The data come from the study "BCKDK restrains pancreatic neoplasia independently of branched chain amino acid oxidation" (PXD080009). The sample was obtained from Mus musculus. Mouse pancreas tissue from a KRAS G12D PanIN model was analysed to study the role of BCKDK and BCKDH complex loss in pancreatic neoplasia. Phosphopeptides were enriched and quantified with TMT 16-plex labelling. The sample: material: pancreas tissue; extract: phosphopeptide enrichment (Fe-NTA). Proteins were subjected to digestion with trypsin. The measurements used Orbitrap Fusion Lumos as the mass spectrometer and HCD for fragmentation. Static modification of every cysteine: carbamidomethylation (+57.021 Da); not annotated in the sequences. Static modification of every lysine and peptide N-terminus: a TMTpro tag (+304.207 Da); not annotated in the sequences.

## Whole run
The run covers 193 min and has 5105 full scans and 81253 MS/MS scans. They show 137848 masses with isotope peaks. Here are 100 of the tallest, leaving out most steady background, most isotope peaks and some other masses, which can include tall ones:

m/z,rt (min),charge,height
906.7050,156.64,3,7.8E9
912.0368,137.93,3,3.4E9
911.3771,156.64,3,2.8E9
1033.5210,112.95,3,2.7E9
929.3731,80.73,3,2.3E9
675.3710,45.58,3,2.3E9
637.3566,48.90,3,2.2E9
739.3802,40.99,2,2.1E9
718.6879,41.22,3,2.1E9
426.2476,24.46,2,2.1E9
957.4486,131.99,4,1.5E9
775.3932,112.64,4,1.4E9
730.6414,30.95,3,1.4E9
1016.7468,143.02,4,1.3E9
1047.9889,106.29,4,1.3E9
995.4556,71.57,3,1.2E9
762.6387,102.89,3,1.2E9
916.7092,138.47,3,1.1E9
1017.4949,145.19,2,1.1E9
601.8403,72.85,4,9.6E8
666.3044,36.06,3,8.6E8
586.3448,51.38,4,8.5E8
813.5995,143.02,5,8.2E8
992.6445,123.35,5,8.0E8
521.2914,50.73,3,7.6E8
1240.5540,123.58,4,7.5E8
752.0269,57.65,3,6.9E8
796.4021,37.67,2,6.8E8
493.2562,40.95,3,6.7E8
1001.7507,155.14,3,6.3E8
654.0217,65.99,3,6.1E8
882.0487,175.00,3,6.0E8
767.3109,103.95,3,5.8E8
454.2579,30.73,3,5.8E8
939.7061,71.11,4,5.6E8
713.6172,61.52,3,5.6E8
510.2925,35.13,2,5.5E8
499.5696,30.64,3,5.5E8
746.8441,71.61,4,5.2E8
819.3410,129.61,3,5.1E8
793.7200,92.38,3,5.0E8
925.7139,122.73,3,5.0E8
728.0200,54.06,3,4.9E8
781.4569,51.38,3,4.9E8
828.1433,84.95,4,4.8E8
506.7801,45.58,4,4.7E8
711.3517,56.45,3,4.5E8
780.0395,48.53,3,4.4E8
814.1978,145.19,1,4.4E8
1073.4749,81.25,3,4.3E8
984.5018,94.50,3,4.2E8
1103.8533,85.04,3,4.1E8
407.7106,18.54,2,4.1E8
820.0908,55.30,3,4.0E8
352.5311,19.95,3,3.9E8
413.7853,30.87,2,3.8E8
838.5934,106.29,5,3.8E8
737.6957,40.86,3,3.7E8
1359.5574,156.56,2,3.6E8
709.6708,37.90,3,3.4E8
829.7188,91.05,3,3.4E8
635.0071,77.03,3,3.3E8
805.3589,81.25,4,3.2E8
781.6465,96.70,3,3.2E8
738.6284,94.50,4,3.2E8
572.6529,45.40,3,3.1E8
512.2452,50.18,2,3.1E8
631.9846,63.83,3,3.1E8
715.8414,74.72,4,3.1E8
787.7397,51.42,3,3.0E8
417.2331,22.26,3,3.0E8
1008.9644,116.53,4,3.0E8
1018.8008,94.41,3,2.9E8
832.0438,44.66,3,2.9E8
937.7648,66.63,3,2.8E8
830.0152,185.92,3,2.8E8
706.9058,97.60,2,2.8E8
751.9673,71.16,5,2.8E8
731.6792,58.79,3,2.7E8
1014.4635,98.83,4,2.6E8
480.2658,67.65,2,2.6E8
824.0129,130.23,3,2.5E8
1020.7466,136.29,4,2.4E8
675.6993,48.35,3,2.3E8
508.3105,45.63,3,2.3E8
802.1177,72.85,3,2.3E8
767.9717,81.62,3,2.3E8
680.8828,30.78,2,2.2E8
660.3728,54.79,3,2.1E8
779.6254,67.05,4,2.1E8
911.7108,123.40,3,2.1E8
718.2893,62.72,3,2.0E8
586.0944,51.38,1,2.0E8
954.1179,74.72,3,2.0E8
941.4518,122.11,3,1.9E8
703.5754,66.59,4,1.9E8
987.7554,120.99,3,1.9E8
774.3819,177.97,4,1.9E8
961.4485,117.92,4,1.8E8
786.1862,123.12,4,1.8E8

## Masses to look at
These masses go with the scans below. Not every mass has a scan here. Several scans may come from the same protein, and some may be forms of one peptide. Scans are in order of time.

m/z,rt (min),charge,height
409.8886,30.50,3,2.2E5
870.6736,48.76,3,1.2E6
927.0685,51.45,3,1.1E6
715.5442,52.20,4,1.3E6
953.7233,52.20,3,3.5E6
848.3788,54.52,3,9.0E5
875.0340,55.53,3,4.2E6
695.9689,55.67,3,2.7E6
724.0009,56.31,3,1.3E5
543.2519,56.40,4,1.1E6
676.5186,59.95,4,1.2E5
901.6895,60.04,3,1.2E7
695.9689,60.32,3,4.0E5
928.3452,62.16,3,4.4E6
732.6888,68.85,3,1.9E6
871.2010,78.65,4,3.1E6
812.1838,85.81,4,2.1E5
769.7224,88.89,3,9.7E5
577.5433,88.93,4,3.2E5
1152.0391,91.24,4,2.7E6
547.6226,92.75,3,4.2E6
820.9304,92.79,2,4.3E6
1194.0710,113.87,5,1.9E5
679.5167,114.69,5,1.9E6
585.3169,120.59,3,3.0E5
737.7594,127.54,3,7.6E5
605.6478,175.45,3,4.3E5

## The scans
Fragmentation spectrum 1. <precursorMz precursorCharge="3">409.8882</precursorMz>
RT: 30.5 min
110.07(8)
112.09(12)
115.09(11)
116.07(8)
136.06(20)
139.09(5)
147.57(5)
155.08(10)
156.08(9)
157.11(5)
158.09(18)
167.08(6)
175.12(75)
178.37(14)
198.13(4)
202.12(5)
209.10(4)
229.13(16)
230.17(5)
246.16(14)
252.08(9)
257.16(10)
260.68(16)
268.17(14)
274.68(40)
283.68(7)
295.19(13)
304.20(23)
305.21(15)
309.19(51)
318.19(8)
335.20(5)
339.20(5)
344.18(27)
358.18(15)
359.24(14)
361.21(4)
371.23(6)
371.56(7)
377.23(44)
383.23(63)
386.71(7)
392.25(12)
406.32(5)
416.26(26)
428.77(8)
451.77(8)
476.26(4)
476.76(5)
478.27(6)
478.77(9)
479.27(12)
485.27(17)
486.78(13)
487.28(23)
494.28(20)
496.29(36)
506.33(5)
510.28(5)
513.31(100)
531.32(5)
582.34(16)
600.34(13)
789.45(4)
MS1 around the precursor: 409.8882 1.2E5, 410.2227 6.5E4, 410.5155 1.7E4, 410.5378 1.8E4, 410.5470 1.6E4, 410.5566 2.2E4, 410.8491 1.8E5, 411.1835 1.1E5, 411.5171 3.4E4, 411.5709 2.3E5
Top hit: SRS(+79.97)PGLAR (99%)
Peak labels: 112.09 -> R-NH3 immonium | 155.08 -> int PG | 157.11 -> y1-H2O | 158.09 -> y1-NH3 | 175.12 -> y1 | 229.13 -> y2-NH3 | 246.16 -> y2 | 257.16 -> y5++ | 268.17 -> int PGL | 274.68 -> b2++ | 305.21 -> cleaved tag | 309.19 -> b3-H3PO4++ | 339.20 -> int PGLA | 358.18 -> b3++ | 359.24 -> y3 | 377.23 -> precursor-H3PO4+++ | 392.25 -> b1 | 416.26 -> y4 | 496.29 -> y5-NH3 | 513.31 -> y5 | 531.32 -> b2-NH3 | 582.34 -> y6-H3PO4

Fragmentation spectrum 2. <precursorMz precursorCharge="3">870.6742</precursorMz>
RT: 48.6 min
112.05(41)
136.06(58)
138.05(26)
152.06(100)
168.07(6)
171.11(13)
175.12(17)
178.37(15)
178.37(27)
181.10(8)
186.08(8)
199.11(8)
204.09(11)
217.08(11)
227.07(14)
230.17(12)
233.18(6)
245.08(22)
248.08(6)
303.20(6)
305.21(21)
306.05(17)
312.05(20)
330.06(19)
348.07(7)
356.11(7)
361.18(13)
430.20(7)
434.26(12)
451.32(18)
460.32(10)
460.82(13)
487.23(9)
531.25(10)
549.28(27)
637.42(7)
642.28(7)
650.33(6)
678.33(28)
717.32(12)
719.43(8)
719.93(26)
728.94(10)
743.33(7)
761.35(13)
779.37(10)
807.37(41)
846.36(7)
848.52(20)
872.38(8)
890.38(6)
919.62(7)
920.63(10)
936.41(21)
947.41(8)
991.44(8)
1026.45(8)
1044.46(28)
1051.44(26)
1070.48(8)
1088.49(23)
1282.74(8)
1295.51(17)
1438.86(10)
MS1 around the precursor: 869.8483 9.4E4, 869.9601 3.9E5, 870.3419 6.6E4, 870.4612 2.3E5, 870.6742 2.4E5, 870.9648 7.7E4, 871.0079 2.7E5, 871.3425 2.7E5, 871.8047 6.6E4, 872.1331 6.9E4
Top hit: EDEEEDEDEPTETETS(+79.97)GER (95%)
Peak labels: 175.12 -> y1 | 181.10 -> y3++ | 305.21 -> cleaved tag | 361.18 -> y3 | 430.20 -> y4-H3PO4 | 434.26 -> b1 | 531.25 -> y5-H3PO4 | 549.28 -> b2 | 650.33 -> a3 | 678.33 -> b3 | 761.35 -> y7-H3PO4 | 779.37 -> a4 | 807.37 -> b4 | 890.38 -> y8-H3PO4 | 936.41 -> b5 | 991.44 -> y9-H3PO4 | 1051.44 -> b6 | 1088.49 -> y10-H3PO4 | 1295.51 -> b8

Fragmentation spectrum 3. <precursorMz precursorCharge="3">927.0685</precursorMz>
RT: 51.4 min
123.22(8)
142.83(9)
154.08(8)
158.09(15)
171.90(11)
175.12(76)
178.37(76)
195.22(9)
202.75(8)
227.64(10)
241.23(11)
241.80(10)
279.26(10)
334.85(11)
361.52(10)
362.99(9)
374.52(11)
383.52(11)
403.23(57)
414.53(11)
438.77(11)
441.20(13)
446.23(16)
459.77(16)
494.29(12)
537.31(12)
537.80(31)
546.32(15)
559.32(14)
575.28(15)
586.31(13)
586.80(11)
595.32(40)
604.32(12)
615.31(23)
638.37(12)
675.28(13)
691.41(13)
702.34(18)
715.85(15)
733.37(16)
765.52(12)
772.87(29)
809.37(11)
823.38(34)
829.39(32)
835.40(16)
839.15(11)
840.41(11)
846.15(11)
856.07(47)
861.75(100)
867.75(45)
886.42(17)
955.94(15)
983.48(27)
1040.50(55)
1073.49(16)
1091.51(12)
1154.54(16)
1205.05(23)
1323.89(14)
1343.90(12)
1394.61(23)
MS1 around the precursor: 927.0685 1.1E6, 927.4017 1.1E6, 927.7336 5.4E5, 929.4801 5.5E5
Top hit: RTEARS(+79.97)S(+79.97)DEENGPPSSPDLDR (65%); RTEARS(+79.97)SDEENGPPS(+79.97)SPDLDR (20%); RTEARSS(+79.97)DEENGPPS(+79.97)SPDLDR (5%)
Positional isomers that this scan does not fully resolve.
Peak labels, assuming the first: 158.09 -> y1-NH3 | 175.12 -> y1 | 403.23 -> y3 | 441.20 -> int PDLD | 459.77 -> b5++ | 494.29 -> b6-H3PO4++ | 615.31 -> y5 | 675.28 -> b8-H2O++ | 691.41 -> b3 | 702.34 -> y6 | 886.42 -> y8 | 983.48 -> y9 | 1040.50 -> y10 | 1154.54 -> y11 | 1394.61 -> y13-H2O

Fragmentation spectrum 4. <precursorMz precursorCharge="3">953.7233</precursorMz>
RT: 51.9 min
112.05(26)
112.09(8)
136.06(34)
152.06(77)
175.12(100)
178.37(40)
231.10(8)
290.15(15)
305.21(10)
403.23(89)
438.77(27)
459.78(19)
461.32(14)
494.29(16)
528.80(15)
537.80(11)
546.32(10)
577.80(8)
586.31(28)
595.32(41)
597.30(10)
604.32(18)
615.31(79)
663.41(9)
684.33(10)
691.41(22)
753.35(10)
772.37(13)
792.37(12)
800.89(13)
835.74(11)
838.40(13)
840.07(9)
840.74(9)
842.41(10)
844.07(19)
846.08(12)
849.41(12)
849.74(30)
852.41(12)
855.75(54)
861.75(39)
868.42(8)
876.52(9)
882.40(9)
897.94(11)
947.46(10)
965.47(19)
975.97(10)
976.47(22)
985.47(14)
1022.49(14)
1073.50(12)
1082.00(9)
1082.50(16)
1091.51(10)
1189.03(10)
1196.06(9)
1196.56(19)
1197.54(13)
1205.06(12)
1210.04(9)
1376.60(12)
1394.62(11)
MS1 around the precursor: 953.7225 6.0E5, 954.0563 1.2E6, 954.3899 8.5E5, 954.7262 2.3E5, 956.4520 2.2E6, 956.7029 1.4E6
Top hit: RTEARS(+79.97)S(+79.97)DEENGPPSS(+79.97)PDLDR (90%)
Peak labels: 112.09 -> R-NH3 immonium | 175.12 -> y1 | 290.15 -> y2 | 305.21 -> cleaved tag | 403.23 -> y3 | 459.78 -> b5++ | 461.32 -> b1 | 494.29 -> b6-H3PO4++ | 597.30 -> y5-H2O | 615.31 -> y5 | 663.41 -> a3 | 684.33 -> y6-H3PO4 | 691.41 -> b3 | 868.42 -> y8-H3PO4 | 965.47 -> y9-H3PO4 | 1022.49 -> y10-H3PO4 | 1394.62 -> y13-H3PO4

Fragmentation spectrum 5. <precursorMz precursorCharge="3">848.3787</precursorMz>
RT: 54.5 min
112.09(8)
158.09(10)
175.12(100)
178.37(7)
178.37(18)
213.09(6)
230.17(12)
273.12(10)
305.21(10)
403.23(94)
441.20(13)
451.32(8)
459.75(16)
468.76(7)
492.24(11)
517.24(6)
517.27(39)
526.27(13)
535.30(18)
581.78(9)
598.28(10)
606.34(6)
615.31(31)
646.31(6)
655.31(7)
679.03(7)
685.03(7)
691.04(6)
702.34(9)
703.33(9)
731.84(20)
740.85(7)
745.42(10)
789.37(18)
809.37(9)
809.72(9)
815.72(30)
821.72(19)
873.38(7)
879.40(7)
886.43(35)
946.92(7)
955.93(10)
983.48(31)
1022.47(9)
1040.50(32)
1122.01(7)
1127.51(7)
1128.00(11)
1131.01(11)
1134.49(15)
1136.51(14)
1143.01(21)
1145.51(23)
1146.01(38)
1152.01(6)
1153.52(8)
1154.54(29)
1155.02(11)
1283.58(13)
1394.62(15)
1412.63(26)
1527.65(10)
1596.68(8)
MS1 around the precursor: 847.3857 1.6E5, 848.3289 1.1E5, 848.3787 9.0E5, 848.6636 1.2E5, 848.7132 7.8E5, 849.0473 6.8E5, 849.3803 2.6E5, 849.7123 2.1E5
Against scan 4, the neutral mass is about 316.03 Da lighter. Recurring here: scan 4's y1, y3 and y5.
Top hit: TEARSS(+79.97)DEENGPPSSPDLDR (75%); TEARS(+79.97)SDEENGPPSSPDLDR (20%)
Positional isomers that this scan does not fully resolve.
Peak labels, assuming the first: 112.09 -> R-NH3 immonium | 158.09 -> y1-NH3 | 175.12 -> y1 | 213.09 -> int PD | 273.12 -> y2-NH3 | 305.21 -> cleaved tag | 403.23 -> y3 | 441.20 -> int PDLD | 459.75 -> b6-H3PO4++ | 492.24 -> y9++ | 517.27 -> b7-H3PO4++ | 535.30 -> b2 | 581.78 -> b8-H3PO4++ | 598.28 -> y5-NH3 | 606.34 -> b3 | 615.31 -> y5 | 646.31 -> b9-H3PO4++ | 702.34 -> y6 | 703.33 -> b10-H3PO4++ | 731.84 -> b11-H3PO4++ | 745.42 -> b4-NH3 | 789.37 -> y7 | 815.72 -> precursor-H3PO4+++ | 886.43 -> y8 | 983.48 -> y9 | 1040.50 -> y10 | 1154.54 -> y11 | 1283.58 -> y12 | 1394.62 -> y13-H2O | 1412.63 -> y13 | 1527.65 -> y14 | 1596.68 -> y15-H3PO4

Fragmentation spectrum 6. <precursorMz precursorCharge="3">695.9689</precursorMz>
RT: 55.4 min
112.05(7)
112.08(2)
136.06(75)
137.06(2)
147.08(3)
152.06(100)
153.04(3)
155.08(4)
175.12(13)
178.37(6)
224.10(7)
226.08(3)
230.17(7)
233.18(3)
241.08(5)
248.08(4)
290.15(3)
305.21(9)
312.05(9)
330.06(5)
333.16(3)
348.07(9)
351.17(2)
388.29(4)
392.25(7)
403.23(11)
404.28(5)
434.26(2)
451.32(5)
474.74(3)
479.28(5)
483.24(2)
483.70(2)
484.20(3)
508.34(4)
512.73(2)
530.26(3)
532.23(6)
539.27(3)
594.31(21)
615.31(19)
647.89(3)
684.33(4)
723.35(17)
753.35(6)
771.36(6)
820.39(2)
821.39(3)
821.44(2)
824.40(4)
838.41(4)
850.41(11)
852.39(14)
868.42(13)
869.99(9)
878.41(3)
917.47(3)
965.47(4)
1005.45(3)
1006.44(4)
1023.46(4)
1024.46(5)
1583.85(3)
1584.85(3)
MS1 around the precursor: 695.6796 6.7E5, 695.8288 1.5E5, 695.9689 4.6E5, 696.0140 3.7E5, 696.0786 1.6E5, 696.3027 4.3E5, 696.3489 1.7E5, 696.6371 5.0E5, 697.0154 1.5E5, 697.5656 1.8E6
Compared with scan 4, this peptide measures about 773.26 Da lighter. The peaks in common include that scan's y1, y2, y3 and y5.
Top hit: SSDEENGPPSS(+79.97)PDLDR (95%)
Peak labels: 175.12 -> y1 | 290.15 -> y2 | 305.21 -> cleaved tag | 392.25 -> b1 | 403.23 -> y3 | 479.28 -> b2 | 483.24 -> y9-H3PO4++ | 483.70 -> y8++ | 532.23 -> y9++ | 594.31 -> b3 | 615.31 -> y5 | 684.33 -> y6-H3PO4 | 723.35 -> b4 | 771.36 -> y7-H3PO4 | 824.40 -> a5 | 852.39 -> b5 | 868.42 -> y8-H3PO4 | 965.47 -> y9-H3PO4 | 1005.45 -> b7-H2O | 1006.44 -> b7-H2O iso1 | 1023.46 -> b7 | 1024.46 -> b7 iso1

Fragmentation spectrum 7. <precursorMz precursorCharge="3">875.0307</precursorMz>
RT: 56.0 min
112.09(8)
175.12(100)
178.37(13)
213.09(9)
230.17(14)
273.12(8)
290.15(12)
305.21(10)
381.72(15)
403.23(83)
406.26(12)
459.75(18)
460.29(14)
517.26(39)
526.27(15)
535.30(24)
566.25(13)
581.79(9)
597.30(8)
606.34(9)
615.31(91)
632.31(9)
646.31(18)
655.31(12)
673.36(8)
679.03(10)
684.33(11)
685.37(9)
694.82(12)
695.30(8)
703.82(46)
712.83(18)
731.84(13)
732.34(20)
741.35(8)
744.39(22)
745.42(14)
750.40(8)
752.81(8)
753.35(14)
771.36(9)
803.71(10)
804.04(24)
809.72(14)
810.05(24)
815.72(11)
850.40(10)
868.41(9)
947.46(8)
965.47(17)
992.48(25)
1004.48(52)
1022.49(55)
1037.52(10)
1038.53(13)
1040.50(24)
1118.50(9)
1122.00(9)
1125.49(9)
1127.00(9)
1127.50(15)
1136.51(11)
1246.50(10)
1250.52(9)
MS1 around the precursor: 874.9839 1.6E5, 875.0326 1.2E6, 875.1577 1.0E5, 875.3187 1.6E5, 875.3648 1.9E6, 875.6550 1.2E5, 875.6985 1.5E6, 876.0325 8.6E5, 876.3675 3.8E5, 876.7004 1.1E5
Against scan 4, the neutral mass is about 236.08 Da lighter. Shared peaks include that scan's y1, y2, y3 and y5.
Top hit: TEARSS(+79.97)DEENGPPSS(+79.97)PDLDR (70%); TEARS(+79.97)SDEENGPPSS(+79.97)PDLDR (30%)
Positional isomers that this scan does not fully resolve.
Peak labels, assuming the first: 112.09 -> R-NH3 immonium | 175.12 -> y1 | 213.09 -> int PD | 273.12 -> y2-NH3 | 290.15 -> y2 | 305.21 -> cleaved tag | 381.72 -> b4++ | 403.23 -> y3 | 406.26 -> b1 | 459.75 -> b6-H3PO4++ | 517.26 -> b7-H3PO4++ | 535.30 -> b2 | 566.25 -> b7++ | 581.79 -> b8-H3PO4++ | 597.30 -> y5-H2O | 606.34 -> b3 | 615.31 -> y5 | 646.31 -> b9-H3PO4++ | 684.33 -> y6-H3PO4 | 695.30 -> b9++ | 731.84 -> b11-H3PO4++ | 732.34 -> b11-H3PO4++ iso1 | 745.42 -> b4-NH3 | 771.36 -> y7-H3PO4 | 868.41 -> y8-H3PO4 | 965.47 -> y9-H3PO4 | 1022.49 -> y10-H3PO4

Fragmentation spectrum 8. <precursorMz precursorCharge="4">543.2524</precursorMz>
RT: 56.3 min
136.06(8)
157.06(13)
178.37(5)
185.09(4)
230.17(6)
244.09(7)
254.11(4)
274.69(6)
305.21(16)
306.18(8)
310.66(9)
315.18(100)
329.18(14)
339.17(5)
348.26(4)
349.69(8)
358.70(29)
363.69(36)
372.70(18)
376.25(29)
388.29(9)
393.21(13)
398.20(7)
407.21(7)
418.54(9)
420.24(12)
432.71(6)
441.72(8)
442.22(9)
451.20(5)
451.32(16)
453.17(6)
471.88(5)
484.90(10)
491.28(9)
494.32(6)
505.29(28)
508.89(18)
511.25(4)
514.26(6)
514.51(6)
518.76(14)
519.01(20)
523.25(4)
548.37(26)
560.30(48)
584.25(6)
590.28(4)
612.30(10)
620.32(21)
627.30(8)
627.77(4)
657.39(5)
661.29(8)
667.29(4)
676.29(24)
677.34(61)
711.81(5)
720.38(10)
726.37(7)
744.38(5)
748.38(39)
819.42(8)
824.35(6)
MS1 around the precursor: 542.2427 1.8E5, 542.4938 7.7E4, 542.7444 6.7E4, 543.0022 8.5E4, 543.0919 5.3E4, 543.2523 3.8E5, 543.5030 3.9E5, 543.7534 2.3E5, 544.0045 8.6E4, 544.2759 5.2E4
Top hit: DEQAASDPM(+15.99)DQETAVSR (90%)
Peak labels: 305.21 -> cleaved tag | 420.24 -> b1 | 667.29 -> y12-H2O++ | 676.29 -> y12++ | 677.34 -> b3 | 711.81 -> y13++ | 720.38 -> a4 | 748.38 -> b4 | 819.42 -> b5

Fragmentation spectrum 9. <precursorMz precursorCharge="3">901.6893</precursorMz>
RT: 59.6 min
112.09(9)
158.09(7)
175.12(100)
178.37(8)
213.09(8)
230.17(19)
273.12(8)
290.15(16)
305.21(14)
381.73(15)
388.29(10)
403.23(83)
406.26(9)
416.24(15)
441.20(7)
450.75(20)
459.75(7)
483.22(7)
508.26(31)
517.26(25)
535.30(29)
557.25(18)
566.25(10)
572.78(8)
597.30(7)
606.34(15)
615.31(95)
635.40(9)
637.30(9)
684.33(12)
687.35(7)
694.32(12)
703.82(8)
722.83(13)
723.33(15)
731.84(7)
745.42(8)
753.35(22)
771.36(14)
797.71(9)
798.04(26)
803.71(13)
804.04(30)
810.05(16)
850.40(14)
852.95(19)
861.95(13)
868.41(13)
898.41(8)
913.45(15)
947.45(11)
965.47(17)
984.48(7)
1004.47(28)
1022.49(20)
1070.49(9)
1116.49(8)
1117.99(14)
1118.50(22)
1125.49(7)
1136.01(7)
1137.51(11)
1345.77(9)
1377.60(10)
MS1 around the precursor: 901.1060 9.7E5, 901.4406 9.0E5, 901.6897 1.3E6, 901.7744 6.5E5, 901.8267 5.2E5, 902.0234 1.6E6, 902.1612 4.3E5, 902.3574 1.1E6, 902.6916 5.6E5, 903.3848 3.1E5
Relative to scan 4, the neutral mass is about 156.10 Da lighter. Recurring here: scan 4's y1, y2, y3 and y5. Shifted by that mass, divided by the ion's charge: that scan's b3 to 535.30 (b2 here), b5++ to 381.73 (b4++ here).
Top hit: TEARS(+79.97)S(+79.97)DEENGPPSS(+79.97)PDLDR (90%)
Peak labels: 112.09 -> R-NH3 immonium | 158.09 -> y1-NH3 | 175.12 -> y1 | 213.09 -> int PD | 273.12 -> y2-NH3 | 290.15 -> y2 | 305.21 -> cleaved tag | 381.73 -> b4++ | 403.23 -> y3 | 406.26 -> b1 | 416.24 -> b5-H3PO4++ | 441.20 -> int PDLD | 535.30 -> b2 | 557.25 -> b7-H3PO4++ | 597.30 -> y5-H2O | 606.34 -> b3 | 615.31 -> y5 | 684.33 -> y6-H3PO4 | 745.42 -> b4-NH3 | 771.36 -> y7-H3PO4 | 868.41 -> y8-H3PO4 | 965.47 -> y9-H3PO4 | 1022.49 -> y10-H3PO4

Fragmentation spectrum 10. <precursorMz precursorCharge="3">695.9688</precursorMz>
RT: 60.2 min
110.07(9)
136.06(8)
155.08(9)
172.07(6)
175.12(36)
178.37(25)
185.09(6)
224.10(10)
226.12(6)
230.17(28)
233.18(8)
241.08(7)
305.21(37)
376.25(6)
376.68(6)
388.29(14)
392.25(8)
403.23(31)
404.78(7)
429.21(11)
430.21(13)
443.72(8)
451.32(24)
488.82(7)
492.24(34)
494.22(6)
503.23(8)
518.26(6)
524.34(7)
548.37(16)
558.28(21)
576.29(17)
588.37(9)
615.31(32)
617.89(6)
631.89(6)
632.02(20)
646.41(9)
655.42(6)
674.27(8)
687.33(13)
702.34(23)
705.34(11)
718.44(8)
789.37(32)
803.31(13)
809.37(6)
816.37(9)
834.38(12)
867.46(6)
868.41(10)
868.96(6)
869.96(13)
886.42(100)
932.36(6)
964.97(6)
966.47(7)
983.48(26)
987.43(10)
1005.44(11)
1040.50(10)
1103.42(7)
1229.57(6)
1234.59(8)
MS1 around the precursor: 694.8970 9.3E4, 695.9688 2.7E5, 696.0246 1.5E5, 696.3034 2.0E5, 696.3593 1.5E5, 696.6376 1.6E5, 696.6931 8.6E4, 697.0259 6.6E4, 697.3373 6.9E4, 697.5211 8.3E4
The same precursor as scan 6, but 5 min later. A modification may sit on another residue here, which would move the fragments between the two sites. The peaks in common include that scan's b1, y1, y3 and y5.
Top hit: SS(+79.97)DEENGPPSSPDLDR (95%)
Peak labels: 155.08 -> int GP | 172.07 -> int NG | 175.12 -> y1 | 185.09 -> int PS | 305.21 -> cleaved tag | 392.25 -> b1 | 403.23 -> y3 | 443.72 -> y8++ | 492.24 -> y9++ | 518.26 -> y4 | 576.29 -> b3-H3PO4 | 615.31 -> y5 | 674.27 -> b3 | 702.34 -> y6 | 705.34 -> b4-H3PO4 | 789.37 -> y7 | 803.31 -> b4 | 834.38 -> b5-H3PO4 | 868.41 -> y8-H2O | 886.42 -> y8 | 932.36 -> b5 | 983.48 -> y9 | 1005.44 -> b7-H3PO4 | 1040.50 -> y10 | 1103.42 -> b7

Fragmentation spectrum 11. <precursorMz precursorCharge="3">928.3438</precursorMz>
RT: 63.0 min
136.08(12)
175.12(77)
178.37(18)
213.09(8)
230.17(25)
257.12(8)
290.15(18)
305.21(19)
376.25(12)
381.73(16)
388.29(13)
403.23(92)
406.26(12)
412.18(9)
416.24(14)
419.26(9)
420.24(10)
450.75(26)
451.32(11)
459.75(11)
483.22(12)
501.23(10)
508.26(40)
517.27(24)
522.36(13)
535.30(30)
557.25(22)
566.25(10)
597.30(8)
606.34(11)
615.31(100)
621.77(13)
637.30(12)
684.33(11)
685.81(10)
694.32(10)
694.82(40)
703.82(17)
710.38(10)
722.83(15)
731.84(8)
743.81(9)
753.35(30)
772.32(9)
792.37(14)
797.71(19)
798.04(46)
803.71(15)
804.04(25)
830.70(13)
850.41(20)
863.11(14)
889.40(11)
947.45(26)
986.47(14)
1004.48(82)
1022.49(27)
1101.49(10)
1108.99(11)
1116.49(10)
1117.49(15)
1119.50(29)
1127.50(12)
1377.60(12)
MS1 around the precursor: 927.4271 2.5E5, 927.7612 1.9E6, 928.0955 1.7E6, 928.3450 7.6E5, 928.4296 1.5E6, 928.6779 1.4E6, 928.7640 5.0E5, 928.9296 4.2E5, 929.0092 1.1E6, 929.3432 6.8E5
Top hit: TEARS(+79.97)S(+79.97)DEENGPPS(+79.97)S(+79.97)PDLDR (30%); other (70%)
Peak labels: 175.12 -> y1 | 290.15 -> y2 | 305.21 -> cleaved tag | 381.73 -> b4++ | 403.23 -> y3 | 406.26 -> b1 | 416.24 -> b5-H3PO4++ | 501.23 -> y4-NH3 | 535.30 -> b2 | 557.25 -> b7-H3PO4++ | 597.30 -> y5-H2O | 606.34 -> b3 | 615.31 -> y5 | 621.77 -> b8-H3PO4++ | 684.33 -> y6-H3PO4

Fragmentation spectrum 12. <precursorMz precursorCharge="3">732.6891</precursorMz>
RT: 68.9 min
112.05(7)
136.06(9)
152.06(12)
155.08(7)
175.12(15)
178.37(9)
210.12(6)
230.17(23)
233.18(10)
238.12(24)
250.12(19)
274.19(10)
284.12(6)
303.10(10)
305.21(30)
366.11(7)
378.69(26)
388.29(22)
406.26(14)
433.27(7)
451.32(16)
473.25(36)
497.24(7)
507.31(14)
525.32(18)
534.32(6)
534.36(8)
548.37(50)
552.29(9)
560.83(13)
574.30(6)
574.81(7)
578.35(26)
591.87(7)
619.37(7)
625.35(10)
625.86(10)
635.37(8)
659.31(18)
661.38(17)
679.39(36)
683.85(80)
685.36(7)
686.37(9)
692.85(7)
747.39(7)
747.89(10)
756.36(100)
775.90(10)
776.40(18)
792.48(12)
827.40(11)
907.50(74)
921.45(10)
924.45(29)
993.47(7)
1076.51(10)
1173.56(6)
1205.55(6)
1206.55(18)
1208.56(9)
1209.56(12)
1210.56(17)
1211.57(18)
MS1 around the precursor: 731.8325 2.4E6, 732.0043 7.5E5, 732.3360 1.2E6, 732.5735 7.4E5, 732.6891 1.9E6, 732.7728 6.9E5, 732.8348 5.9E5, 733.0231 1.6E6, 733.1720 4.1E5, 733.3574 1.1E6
Top hit: TTATLDPTS(+79.97)PAPGEGPSGR (98%)
Peak labels: 155.08 -> int PG | 175.12 -> y1 | 284.12 -> int PGE | 305.21 -> cleaved tag | 366.11 -> int PTS(+79.97) | 378.69 -> y8++ | 406.26 -> b1 | 473.25 -> y5 | 497.24 -> y11-H3PO4++ | 507.31 -> b2 | 578.35 -> b3 | 659.31 -> y7 | 661.38 -> b4-H2O | 679.39 -> b4 | 756.36 -> y8 | 792.48 -> b5 | 827.40 -> y9 | 907.50 -> b6 | 924.45 -> y10 | 993.47 -> y11-H3PO4

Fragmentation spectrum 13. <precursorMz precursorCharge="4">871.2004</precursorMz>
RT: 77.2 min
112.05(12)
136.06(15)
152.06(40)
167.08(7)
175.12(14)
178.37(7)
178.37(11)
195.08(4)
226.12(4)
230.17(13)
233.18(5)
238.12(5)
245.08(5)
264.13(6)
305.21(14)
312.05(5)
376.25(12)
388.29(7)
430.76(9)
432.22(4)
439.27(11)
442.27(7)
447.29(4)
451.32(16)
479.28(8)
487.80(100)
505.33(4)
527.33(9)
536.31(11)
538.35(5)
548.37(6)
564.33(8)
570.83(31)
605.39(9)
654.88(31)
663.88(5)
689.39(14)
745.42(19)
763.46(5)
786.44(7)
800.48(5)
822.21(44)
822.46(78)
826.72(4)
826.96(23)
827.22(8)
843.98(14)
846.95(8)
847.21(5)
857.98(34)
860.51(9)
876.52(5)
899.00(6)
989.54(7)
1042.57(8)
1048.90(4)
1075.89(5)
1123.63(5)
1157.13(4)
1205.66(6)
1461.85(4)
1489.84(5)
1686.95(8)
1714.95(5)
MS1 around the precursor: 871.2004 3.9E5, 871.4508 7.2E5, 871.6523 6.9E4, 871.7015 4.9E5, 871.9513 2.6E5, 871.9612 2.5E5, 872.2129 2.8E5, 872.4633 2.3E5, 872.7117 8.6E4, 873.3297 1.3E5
Top hit: AATATRPPGPPPAPQPPS(+79.97)PAPS(+79.97)PPPRPALAR (90%)
Peak labels: 175.12 -> y1 | 226.12 -> int PQ | 305.21 -> cleaved tag | 376.25 -> b1 | 430.76 -> y8-NH3++ | 439.27 -> y8++ | 447.29 -> b2 | 479.28 -> y9-NH3++ | 487.80 -> y9++ | 527.33 -> y5 | 564.33 -> b9++ | 570.83 -> y11-H3PO4++ | 654.88 -> y13-H3PO4++ | 745.42 -> b13++ | 763.46 -> y7-NH3 | 857.98 -> b15++ | 860.51 -> y8-NH3 | 876.52 -> b6 | 989.54 -> b18-H3PO4++ | 1461.85 -> a13 | 1489.84 -> b13 | 1686.95 -> a15 | 1714.95 -> b15

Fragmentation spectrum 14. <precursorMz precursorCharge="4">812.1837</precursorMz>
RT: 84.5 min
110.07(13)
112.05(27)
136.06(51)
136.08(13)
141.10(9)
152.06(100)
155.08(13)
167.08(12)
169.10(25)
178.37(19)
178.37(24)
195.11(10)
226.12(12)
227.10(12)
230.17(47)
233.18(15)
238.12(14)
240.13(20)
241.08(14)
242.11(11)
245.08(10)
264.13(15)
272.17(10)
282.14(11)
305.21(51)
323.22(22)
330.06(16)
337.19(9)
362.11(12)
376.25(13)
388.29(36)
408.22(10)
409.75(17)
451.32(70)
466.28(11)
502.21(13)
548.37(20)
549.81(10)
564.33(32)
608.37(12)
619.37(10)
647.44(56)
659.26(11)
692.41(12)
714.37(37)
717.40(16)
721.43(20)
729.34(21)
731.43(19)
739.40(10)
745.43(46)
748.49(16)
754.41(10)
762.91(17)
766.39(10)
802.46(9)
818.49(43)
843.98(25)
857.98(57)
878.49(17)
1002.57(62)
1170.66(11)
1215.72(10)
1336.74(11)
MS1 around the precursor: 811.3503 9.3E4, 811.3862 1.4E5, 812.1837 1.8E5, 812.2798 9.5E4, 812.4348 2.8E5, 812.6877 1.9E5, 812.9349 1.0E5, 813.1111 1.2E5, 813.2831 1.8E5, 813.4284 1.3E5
Compared with scan 13, the neutral mass is about 236.07 Da lighter. The peaks in common include scan 13's b1, b9++, b13++ and b15++.
Top hit: AATATRPPGPPPAPQPPS(+79.97)PAPSPPPRPALA (90%)
Peak labels: 264.13 -> int PSP-H2O | 282.14 -> int PSP | 305.21 -> cleaved tag | 362.11 -> int PPS(+79.97) | 376.25 -> b1 | 409.75 -> y8++ | 564.33 -> b9++ | 619.37 -> b4 | 717.40 -> y15-H3PO4++ | 721.43 -> y7 | 745.43 -> b13++ | 766.39 -> y15++ | 818.49 -> y8 | 857.98 -> b15++ | 1002.57 -> y10 | 1170.66 -> y12 | 1336.74 -> y14-H3PO4

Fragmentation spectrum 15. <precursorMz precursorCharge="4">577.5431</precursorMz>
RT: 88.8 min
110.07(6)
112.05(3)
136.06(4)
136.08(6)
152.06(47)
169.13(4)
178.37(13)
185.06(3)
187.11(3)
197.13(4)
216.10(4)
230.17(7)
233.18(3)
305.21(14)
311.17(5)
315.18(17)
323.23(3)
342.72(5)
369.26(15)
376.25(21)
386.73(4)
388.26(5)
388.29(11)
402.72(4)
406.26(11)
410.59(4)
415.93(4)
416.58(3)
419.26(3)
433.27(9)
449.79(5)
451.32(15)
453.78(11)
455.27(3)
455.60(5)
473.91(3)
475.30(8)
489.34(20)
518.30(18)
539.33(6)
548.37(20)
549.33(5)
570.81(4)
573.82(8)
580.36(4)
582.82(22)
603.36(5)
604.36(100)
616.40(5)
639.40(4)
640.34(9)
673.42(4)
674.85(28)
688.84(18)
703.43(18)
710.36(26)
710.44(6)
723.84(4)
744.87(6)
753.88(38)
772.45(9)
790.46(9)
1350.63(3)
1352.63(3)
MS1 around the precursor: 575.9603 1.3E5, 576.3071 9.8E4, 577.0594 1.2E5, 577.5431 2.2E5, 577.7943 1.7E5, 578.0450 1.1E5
Top hit: ALDVSAS(+79.97)DEEMARPK (99%)
Peak labels: 187.11 -> int VS | 305.21 -> cleaved tag | 376.25 -> b1 | 388.26 -> y4++ | 451.32 -> y1 | 453.78 -> y5++ | 489.34 -> b2 | 518.30 -> y6++ | 548.37 -> y2 | 573.82 -> y7-H2O++ | 582.82 -> y7++ | 604.36 -> b3 | 640.34 -> y8++ | 674.85 -> y9-H3PO4++ | 703.43 -> b4 | 710.36 -> y10-H3PO4++ | 723.84 -> y9++ | 753.88 -> y11-H3PO4++ | 772.45 -> b5-H2O | 790.46 -> b5

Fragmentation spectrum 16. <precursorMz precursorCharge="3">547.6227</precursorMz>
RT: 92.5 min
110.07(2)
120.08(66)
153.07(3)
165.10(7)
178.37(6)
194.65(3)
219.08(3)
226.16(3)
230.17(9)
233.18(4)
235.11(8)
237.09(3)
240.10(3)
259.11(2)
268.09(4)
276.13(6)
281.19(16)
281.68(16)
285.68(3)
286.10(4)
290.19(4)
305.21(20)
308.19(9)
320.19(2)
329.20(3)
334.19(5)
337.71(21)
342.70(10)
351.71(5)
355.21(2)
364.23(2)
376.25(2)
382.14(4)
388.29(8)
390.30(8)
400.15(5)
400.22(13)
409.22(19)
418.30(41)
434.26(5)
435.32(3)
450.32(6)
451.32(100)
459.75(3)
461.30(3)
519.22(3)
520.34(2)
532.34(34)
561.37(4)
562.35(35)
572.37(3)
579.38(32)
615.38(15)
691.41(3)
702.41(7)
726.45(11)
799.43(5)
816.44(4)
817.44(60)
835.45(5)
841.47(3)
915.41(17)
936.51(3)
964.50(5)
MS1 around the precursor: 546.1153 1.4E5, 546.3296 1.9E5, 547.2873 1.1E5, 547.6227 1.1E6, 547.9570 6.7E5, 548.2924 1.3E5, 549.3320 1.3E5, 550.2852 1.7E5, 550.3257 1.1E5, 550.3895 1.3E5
Top hit: LNT(+79.97)SDFQK (90%); LNTS(+79.97)DFQK (10%)
Positional isomers that this scan does not fully resolve.
Peak labels, assuming the first: 120.08 -> F immonium | 226.16 -> y1++ | 276.13 -> int FQ | 281.68 -> y2-NH3++ | 290.19 -> y2++ | 305.21 -> cleaved tag | 355.21 -> y3-NH3++ | 390.30 -> a1 | 418.30 -> b1 | 451.32 -> y1 | 532.34 -> b2 | 561.37 -> y2-H2O | 562.35 -> y2-NH3 | 579.38 -> y2 | 615.38 -> b3-H3PO4 | 702.41 -> b4-H3PO4 | 726.45 -> y3 | 817.44 -> b5-H3PO4 | 841.47 -> y4 | 915.41 -> b5 | 964.50 -> b6-H3PO4

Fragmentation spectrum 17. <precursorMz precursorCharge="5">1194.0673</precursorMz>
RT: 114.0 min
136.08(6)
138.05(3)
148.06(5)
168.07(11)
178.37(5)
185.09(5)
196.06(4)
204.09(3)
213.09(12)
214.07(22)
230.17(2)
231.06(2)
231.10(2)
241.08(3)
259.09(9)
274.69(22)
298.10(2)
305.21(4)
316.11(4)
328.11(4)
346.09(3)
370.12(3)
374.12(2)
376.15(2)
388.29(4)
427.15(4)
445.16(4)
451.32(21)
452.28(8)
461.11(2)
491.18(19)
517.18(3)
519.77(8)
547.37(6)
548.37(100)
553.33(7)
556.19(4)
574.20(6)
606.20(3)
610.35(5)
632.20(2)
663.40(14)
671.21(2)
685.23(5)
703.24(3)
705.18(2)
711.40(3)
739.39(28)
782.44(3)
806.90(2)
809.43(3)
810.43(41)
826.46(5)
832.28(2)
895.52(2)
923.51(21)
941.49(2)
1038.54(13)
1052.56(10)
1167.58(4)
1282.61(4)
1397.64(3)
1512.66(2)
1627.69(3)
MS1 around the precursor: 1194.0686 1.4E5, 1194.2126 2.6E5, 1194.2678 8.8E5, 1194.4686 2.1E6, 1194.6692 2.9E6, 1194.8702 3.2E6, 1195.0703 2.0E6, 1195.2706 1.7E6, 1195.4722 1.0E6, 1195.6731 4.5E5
Top hit: not identified

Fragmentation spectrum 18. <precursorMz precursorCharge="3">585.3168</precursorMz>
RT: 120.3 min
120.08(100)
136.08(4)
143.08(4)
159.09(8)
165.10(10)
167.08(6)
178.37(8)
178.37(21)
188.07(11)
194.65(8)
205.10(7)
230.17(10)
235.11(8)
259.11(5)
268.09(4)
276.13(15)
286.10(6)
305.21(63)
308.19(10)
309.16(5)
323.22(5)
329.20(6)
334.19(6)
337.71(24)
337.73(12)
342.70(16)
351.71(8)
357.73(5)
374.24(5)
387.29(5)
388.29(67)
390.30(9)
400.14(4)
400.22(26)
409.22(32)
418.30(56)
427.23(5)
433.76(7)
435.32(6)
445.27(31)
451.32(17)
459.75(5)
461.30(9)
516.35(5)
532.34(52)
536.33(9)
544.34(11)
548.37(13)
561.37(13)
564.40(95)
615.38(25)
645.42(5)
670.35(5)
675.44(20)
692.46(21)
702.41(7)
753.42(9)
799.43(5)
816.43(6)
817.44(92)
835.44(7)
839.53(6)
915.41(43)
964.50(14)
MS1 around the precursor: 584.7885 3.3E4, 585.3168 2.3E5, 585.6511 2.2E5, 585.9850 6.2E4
Against scan 16, this peptide measures about 113.08 Da heavier. Recurring here: that scan's b1, b2 and b5. Moved by the same mass: scan 16's y1 to 564.40 (y2 here), y2 to 692.46 (y3 here), y3 to 839.53 (y4 here).
Top hit: LNT(+79.97)SDFQKL (75%); LNTS(+79.97)DFQKL (20%)
Positional isomers that this scan does not fully resolve.
Peak labels, assuming the first: 120.08 -> F immonium | 276.13 -> int FQ | 305.21 -> cleaved tag | 390.30 -> a1 | 418.30 -> b1 | 532.34 -> b2 | 561.37 -> int QK | 564.40 -> y2 | 615.38 -> b3-H3PO4 | 675.44 -> y3-NH3 | 692.46 -> y3 | 702.41 -> b4-H3PO4 | 817.44 -> b5-H3PO4 | 839.53 -> y4 | 915.41 -> b5 | 964.50 -> b6-H3PO4

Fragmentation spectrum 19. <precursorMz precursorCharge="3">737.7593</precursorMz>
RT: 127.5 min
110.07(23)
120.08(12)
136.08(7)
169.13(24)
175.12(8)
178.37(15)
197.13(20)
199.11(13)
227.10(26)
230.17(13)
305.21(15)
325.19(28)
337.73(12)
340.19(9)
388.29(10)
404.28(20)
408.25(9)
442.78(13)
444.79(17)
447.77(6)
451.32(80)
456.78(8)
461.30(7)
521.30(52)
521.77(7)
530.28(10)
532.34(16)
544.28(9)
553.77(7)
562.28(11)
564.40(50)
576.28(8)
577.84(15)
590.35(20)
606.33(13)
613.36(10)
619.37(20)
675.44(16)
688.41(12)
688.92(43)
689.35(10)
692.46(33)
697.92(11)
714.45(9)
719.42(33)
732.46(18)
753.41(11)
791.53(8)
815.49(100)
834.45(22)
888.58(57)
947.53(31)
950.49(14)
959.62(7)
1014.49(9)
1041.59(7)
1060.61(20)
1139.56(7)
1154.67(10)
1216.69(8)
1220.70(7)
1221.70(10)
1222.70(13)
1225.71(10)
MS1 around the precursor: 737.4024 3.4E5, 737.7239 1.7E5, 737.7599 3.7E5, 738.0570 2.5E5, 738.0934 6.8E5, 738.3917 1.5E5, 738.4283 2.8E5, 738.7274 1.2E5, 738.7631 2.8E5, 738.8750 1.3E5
Top hit: VGASLT(+79.97)PELAPVQIK (99%)
Peak labels: 169.13 -> int PV-CO | 197.13 -> int PV | 199.11 -> int PE-CO | 227.10 -> int PE | 305.21 -> cleaved tag | 325.19 -> int PVQ | 340.19 -> int PEL | 404.28 -> b1 | 444.79 -> y5++ | 451.32 -> y1 | 461.30 -> b2 | 532.34 -> b3 | 564.40 -> y2 | 619.37 -> b4 | 675.44 -> y3-NH3 | 692.46 -> y3 | 714.45 -> b5-H2O | 732.46 -> b5 | 791.53 -> y4 | 815.49 -> b6-H3PO4 | 888.58 -> y5 | 959.62 -> y6 | 1041.59 -> b8-H3PO4 | 1139.56 -> b8 | 1154.67 -> b9-H3PO4 | 1225.71 -> b10-H3PO4
Probably mixed in: VADYM(+15.99)NHLIDIGVAGFR, charge 3, m/z 737.72; its peaks: 175.12 -> y1 | 590.35 -> b3 | 606.33 -> y6 | 719.42 -> y7 | 753.41 -> b4 | 834.45 -> y8 | 947.53 -> y9 | 1014.49 -> b6 | 1060.61 -> y10

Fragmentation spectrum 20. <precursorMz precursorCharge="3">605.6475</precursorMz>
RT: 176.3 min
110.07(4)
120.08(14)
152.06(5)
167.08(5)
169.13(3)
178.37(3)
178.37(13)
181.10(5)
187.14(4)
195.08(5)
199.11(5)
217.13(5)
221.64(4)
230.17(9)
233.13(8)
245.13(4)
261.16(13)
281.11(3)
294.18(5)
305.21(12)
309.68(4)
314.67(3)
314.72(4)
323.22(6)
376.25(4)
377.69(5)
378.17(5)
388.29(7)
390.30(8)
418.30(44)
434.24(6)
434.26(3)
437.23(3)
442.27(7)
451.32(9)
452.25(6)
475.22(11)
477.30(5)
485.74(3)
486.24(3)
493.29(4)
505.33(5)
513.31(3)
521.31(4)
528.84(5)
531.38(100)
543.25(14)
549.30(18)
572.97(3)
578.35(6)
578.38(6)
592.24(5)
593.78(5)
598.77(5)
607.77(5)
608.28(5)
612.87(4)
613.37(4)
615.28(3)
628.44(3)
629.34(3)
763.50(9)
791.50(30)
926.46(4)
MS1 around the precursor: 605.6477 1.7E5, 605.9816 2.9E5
Top hit: LLPYPTLAS(+79.97)PPFD (95%)
Peak labels: 120.08 -> F immonium | 181.10 -> int PT-H2O | 199.11 -> int PT | 217.13 -> int PF-CO | 245.13 -> int PF | 281.11 -> y2 | 305.21 -> cleaved tag | 378.17 -> y3 | 390.30 -> a1 | 418.30 -> b1 | 475.22 -> y4 | 531.38 -> b2 | 615.28 -> y6-H3PO4 | 628.44 -> b3 | 763.50 -> a4 | 791.50 -> b4 | 926.46 -> y9-H3PO4

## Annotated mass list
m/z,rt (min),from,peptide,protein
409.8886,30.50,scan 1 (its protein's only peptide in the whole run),SRS(+79.97)PGLAR,Inpp5j (rests on one peptide)
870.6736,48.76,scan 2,EDEEEDEDEPTETETS(+79.97)GER,Akt1s1
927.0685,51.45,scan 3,RTEARS(+79.97)S(+79.97)DEENGPPSSPDLDR (site uncertain),Akt1s1
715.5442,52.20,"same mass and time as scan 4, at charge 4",RTEARS(+79.97)S(+79.97)DEENGPPSS(+79.97)PDLDR,Akt1s1
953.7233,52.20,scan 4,RTEARS(+79.97)S(+79.97)DEENGPPSS(+79.97)PDLDR,Akt1s1
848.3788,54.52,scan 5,TEARSS(+79.97)DEENGPPSSPDLDR (site uncertain),Akt1s1
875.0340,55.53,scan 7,TEARSS(+79.97)DEENGPPSS(+79.97)PDLDR (site uncertain),Akt1s1
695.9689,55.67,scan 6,SSDEENGPPSS(+79.97)PDLDR,Akt1s1
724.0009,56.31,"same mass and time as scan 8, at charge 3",DEQAASDPM(+15.99)DQETAVSR,Mon2
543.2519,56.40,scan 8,DEQAASDPM(+15.99)DQETAVSR,Mon2
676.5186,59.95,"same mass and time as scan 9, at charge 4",TEARS(+79.97)S(+79.97)DEENGPPSS(+79.97)PDLDR,Akt1s1
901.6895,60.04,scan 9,TEARS(+79.97)S(+79.97)DEENGPPSS(+79.97)PDLDR,Akt1s1
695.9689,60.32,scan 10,SS(+79.97)DEENGPPSSPDLDR,Akt1s1
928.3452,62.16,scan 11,TEARS(+79.97)S(+79.97)DEENGPPS(+79.97)S(+79.97)PDLDR (only a guess),"Akt1s1, if the peptide is right"
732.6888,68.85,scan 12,TTATLDPTS(+79.97)PAPGEGPSGR,Tfpt (or a close relative)
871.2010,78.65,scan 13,AATATRPPGPPPAPQPPS(+79.97)PAPS(+79.97)PPPRPALAR,Akt1s1
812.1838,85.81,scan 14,AATATRPPGPPPAPQPPS(+79.97)PAPSPPPRPALA,Akt1s1
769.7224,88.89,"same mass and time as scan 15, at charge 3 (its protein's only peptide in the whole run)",ALDVSAS(+79.97)DEEMARPK,Apeh (rests on one peptide)
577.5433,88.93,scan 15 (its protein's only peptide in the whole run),ALDVSAS(+79.97)DEEMARPK,Apeh (rests on one peptide)
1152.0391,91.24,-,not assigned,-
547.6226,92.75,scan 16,LNT(+79.97)SDFQK (site uncertain),Akt1s1
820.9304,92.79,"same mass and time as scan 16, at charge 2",LNT(+79.97)SDFQK (site uncertain),Akt1s1
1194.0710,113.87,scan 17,not assigned,-
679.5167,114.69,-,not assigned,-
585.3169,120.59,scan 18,LNT(+79.97)SDFQKL (site uncertain),Akt1s1
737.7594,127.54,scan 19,VGASLT(+79.97)PELAPVQIK,Tfpt (or a close relative)
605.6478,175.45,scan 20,LLPYPTLAS(+79.97)PPFD,Tfpt (or a close relative)

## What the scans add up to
- Scans 2, 3, 4, 5, 6, 7, 9, 10, 13, 14, 16 and 18: 8 peptides of Proline-rich AKT1 substrate 1 (Akt1s1, Q9D1F4). These scans cover residues 71-120, 198-218 and 245-253 of its 257 residues. Scan 11 may belong here too.
- Scans 12, 19 and 20: 3 peptides of Isoform 2 of TCF3 fusion partner homolog (Tfpt, Q3U1J1-2). These scans cover residues 172-190, 198-212 and 237-249 of its 249 residues. Each could also come from a close relative.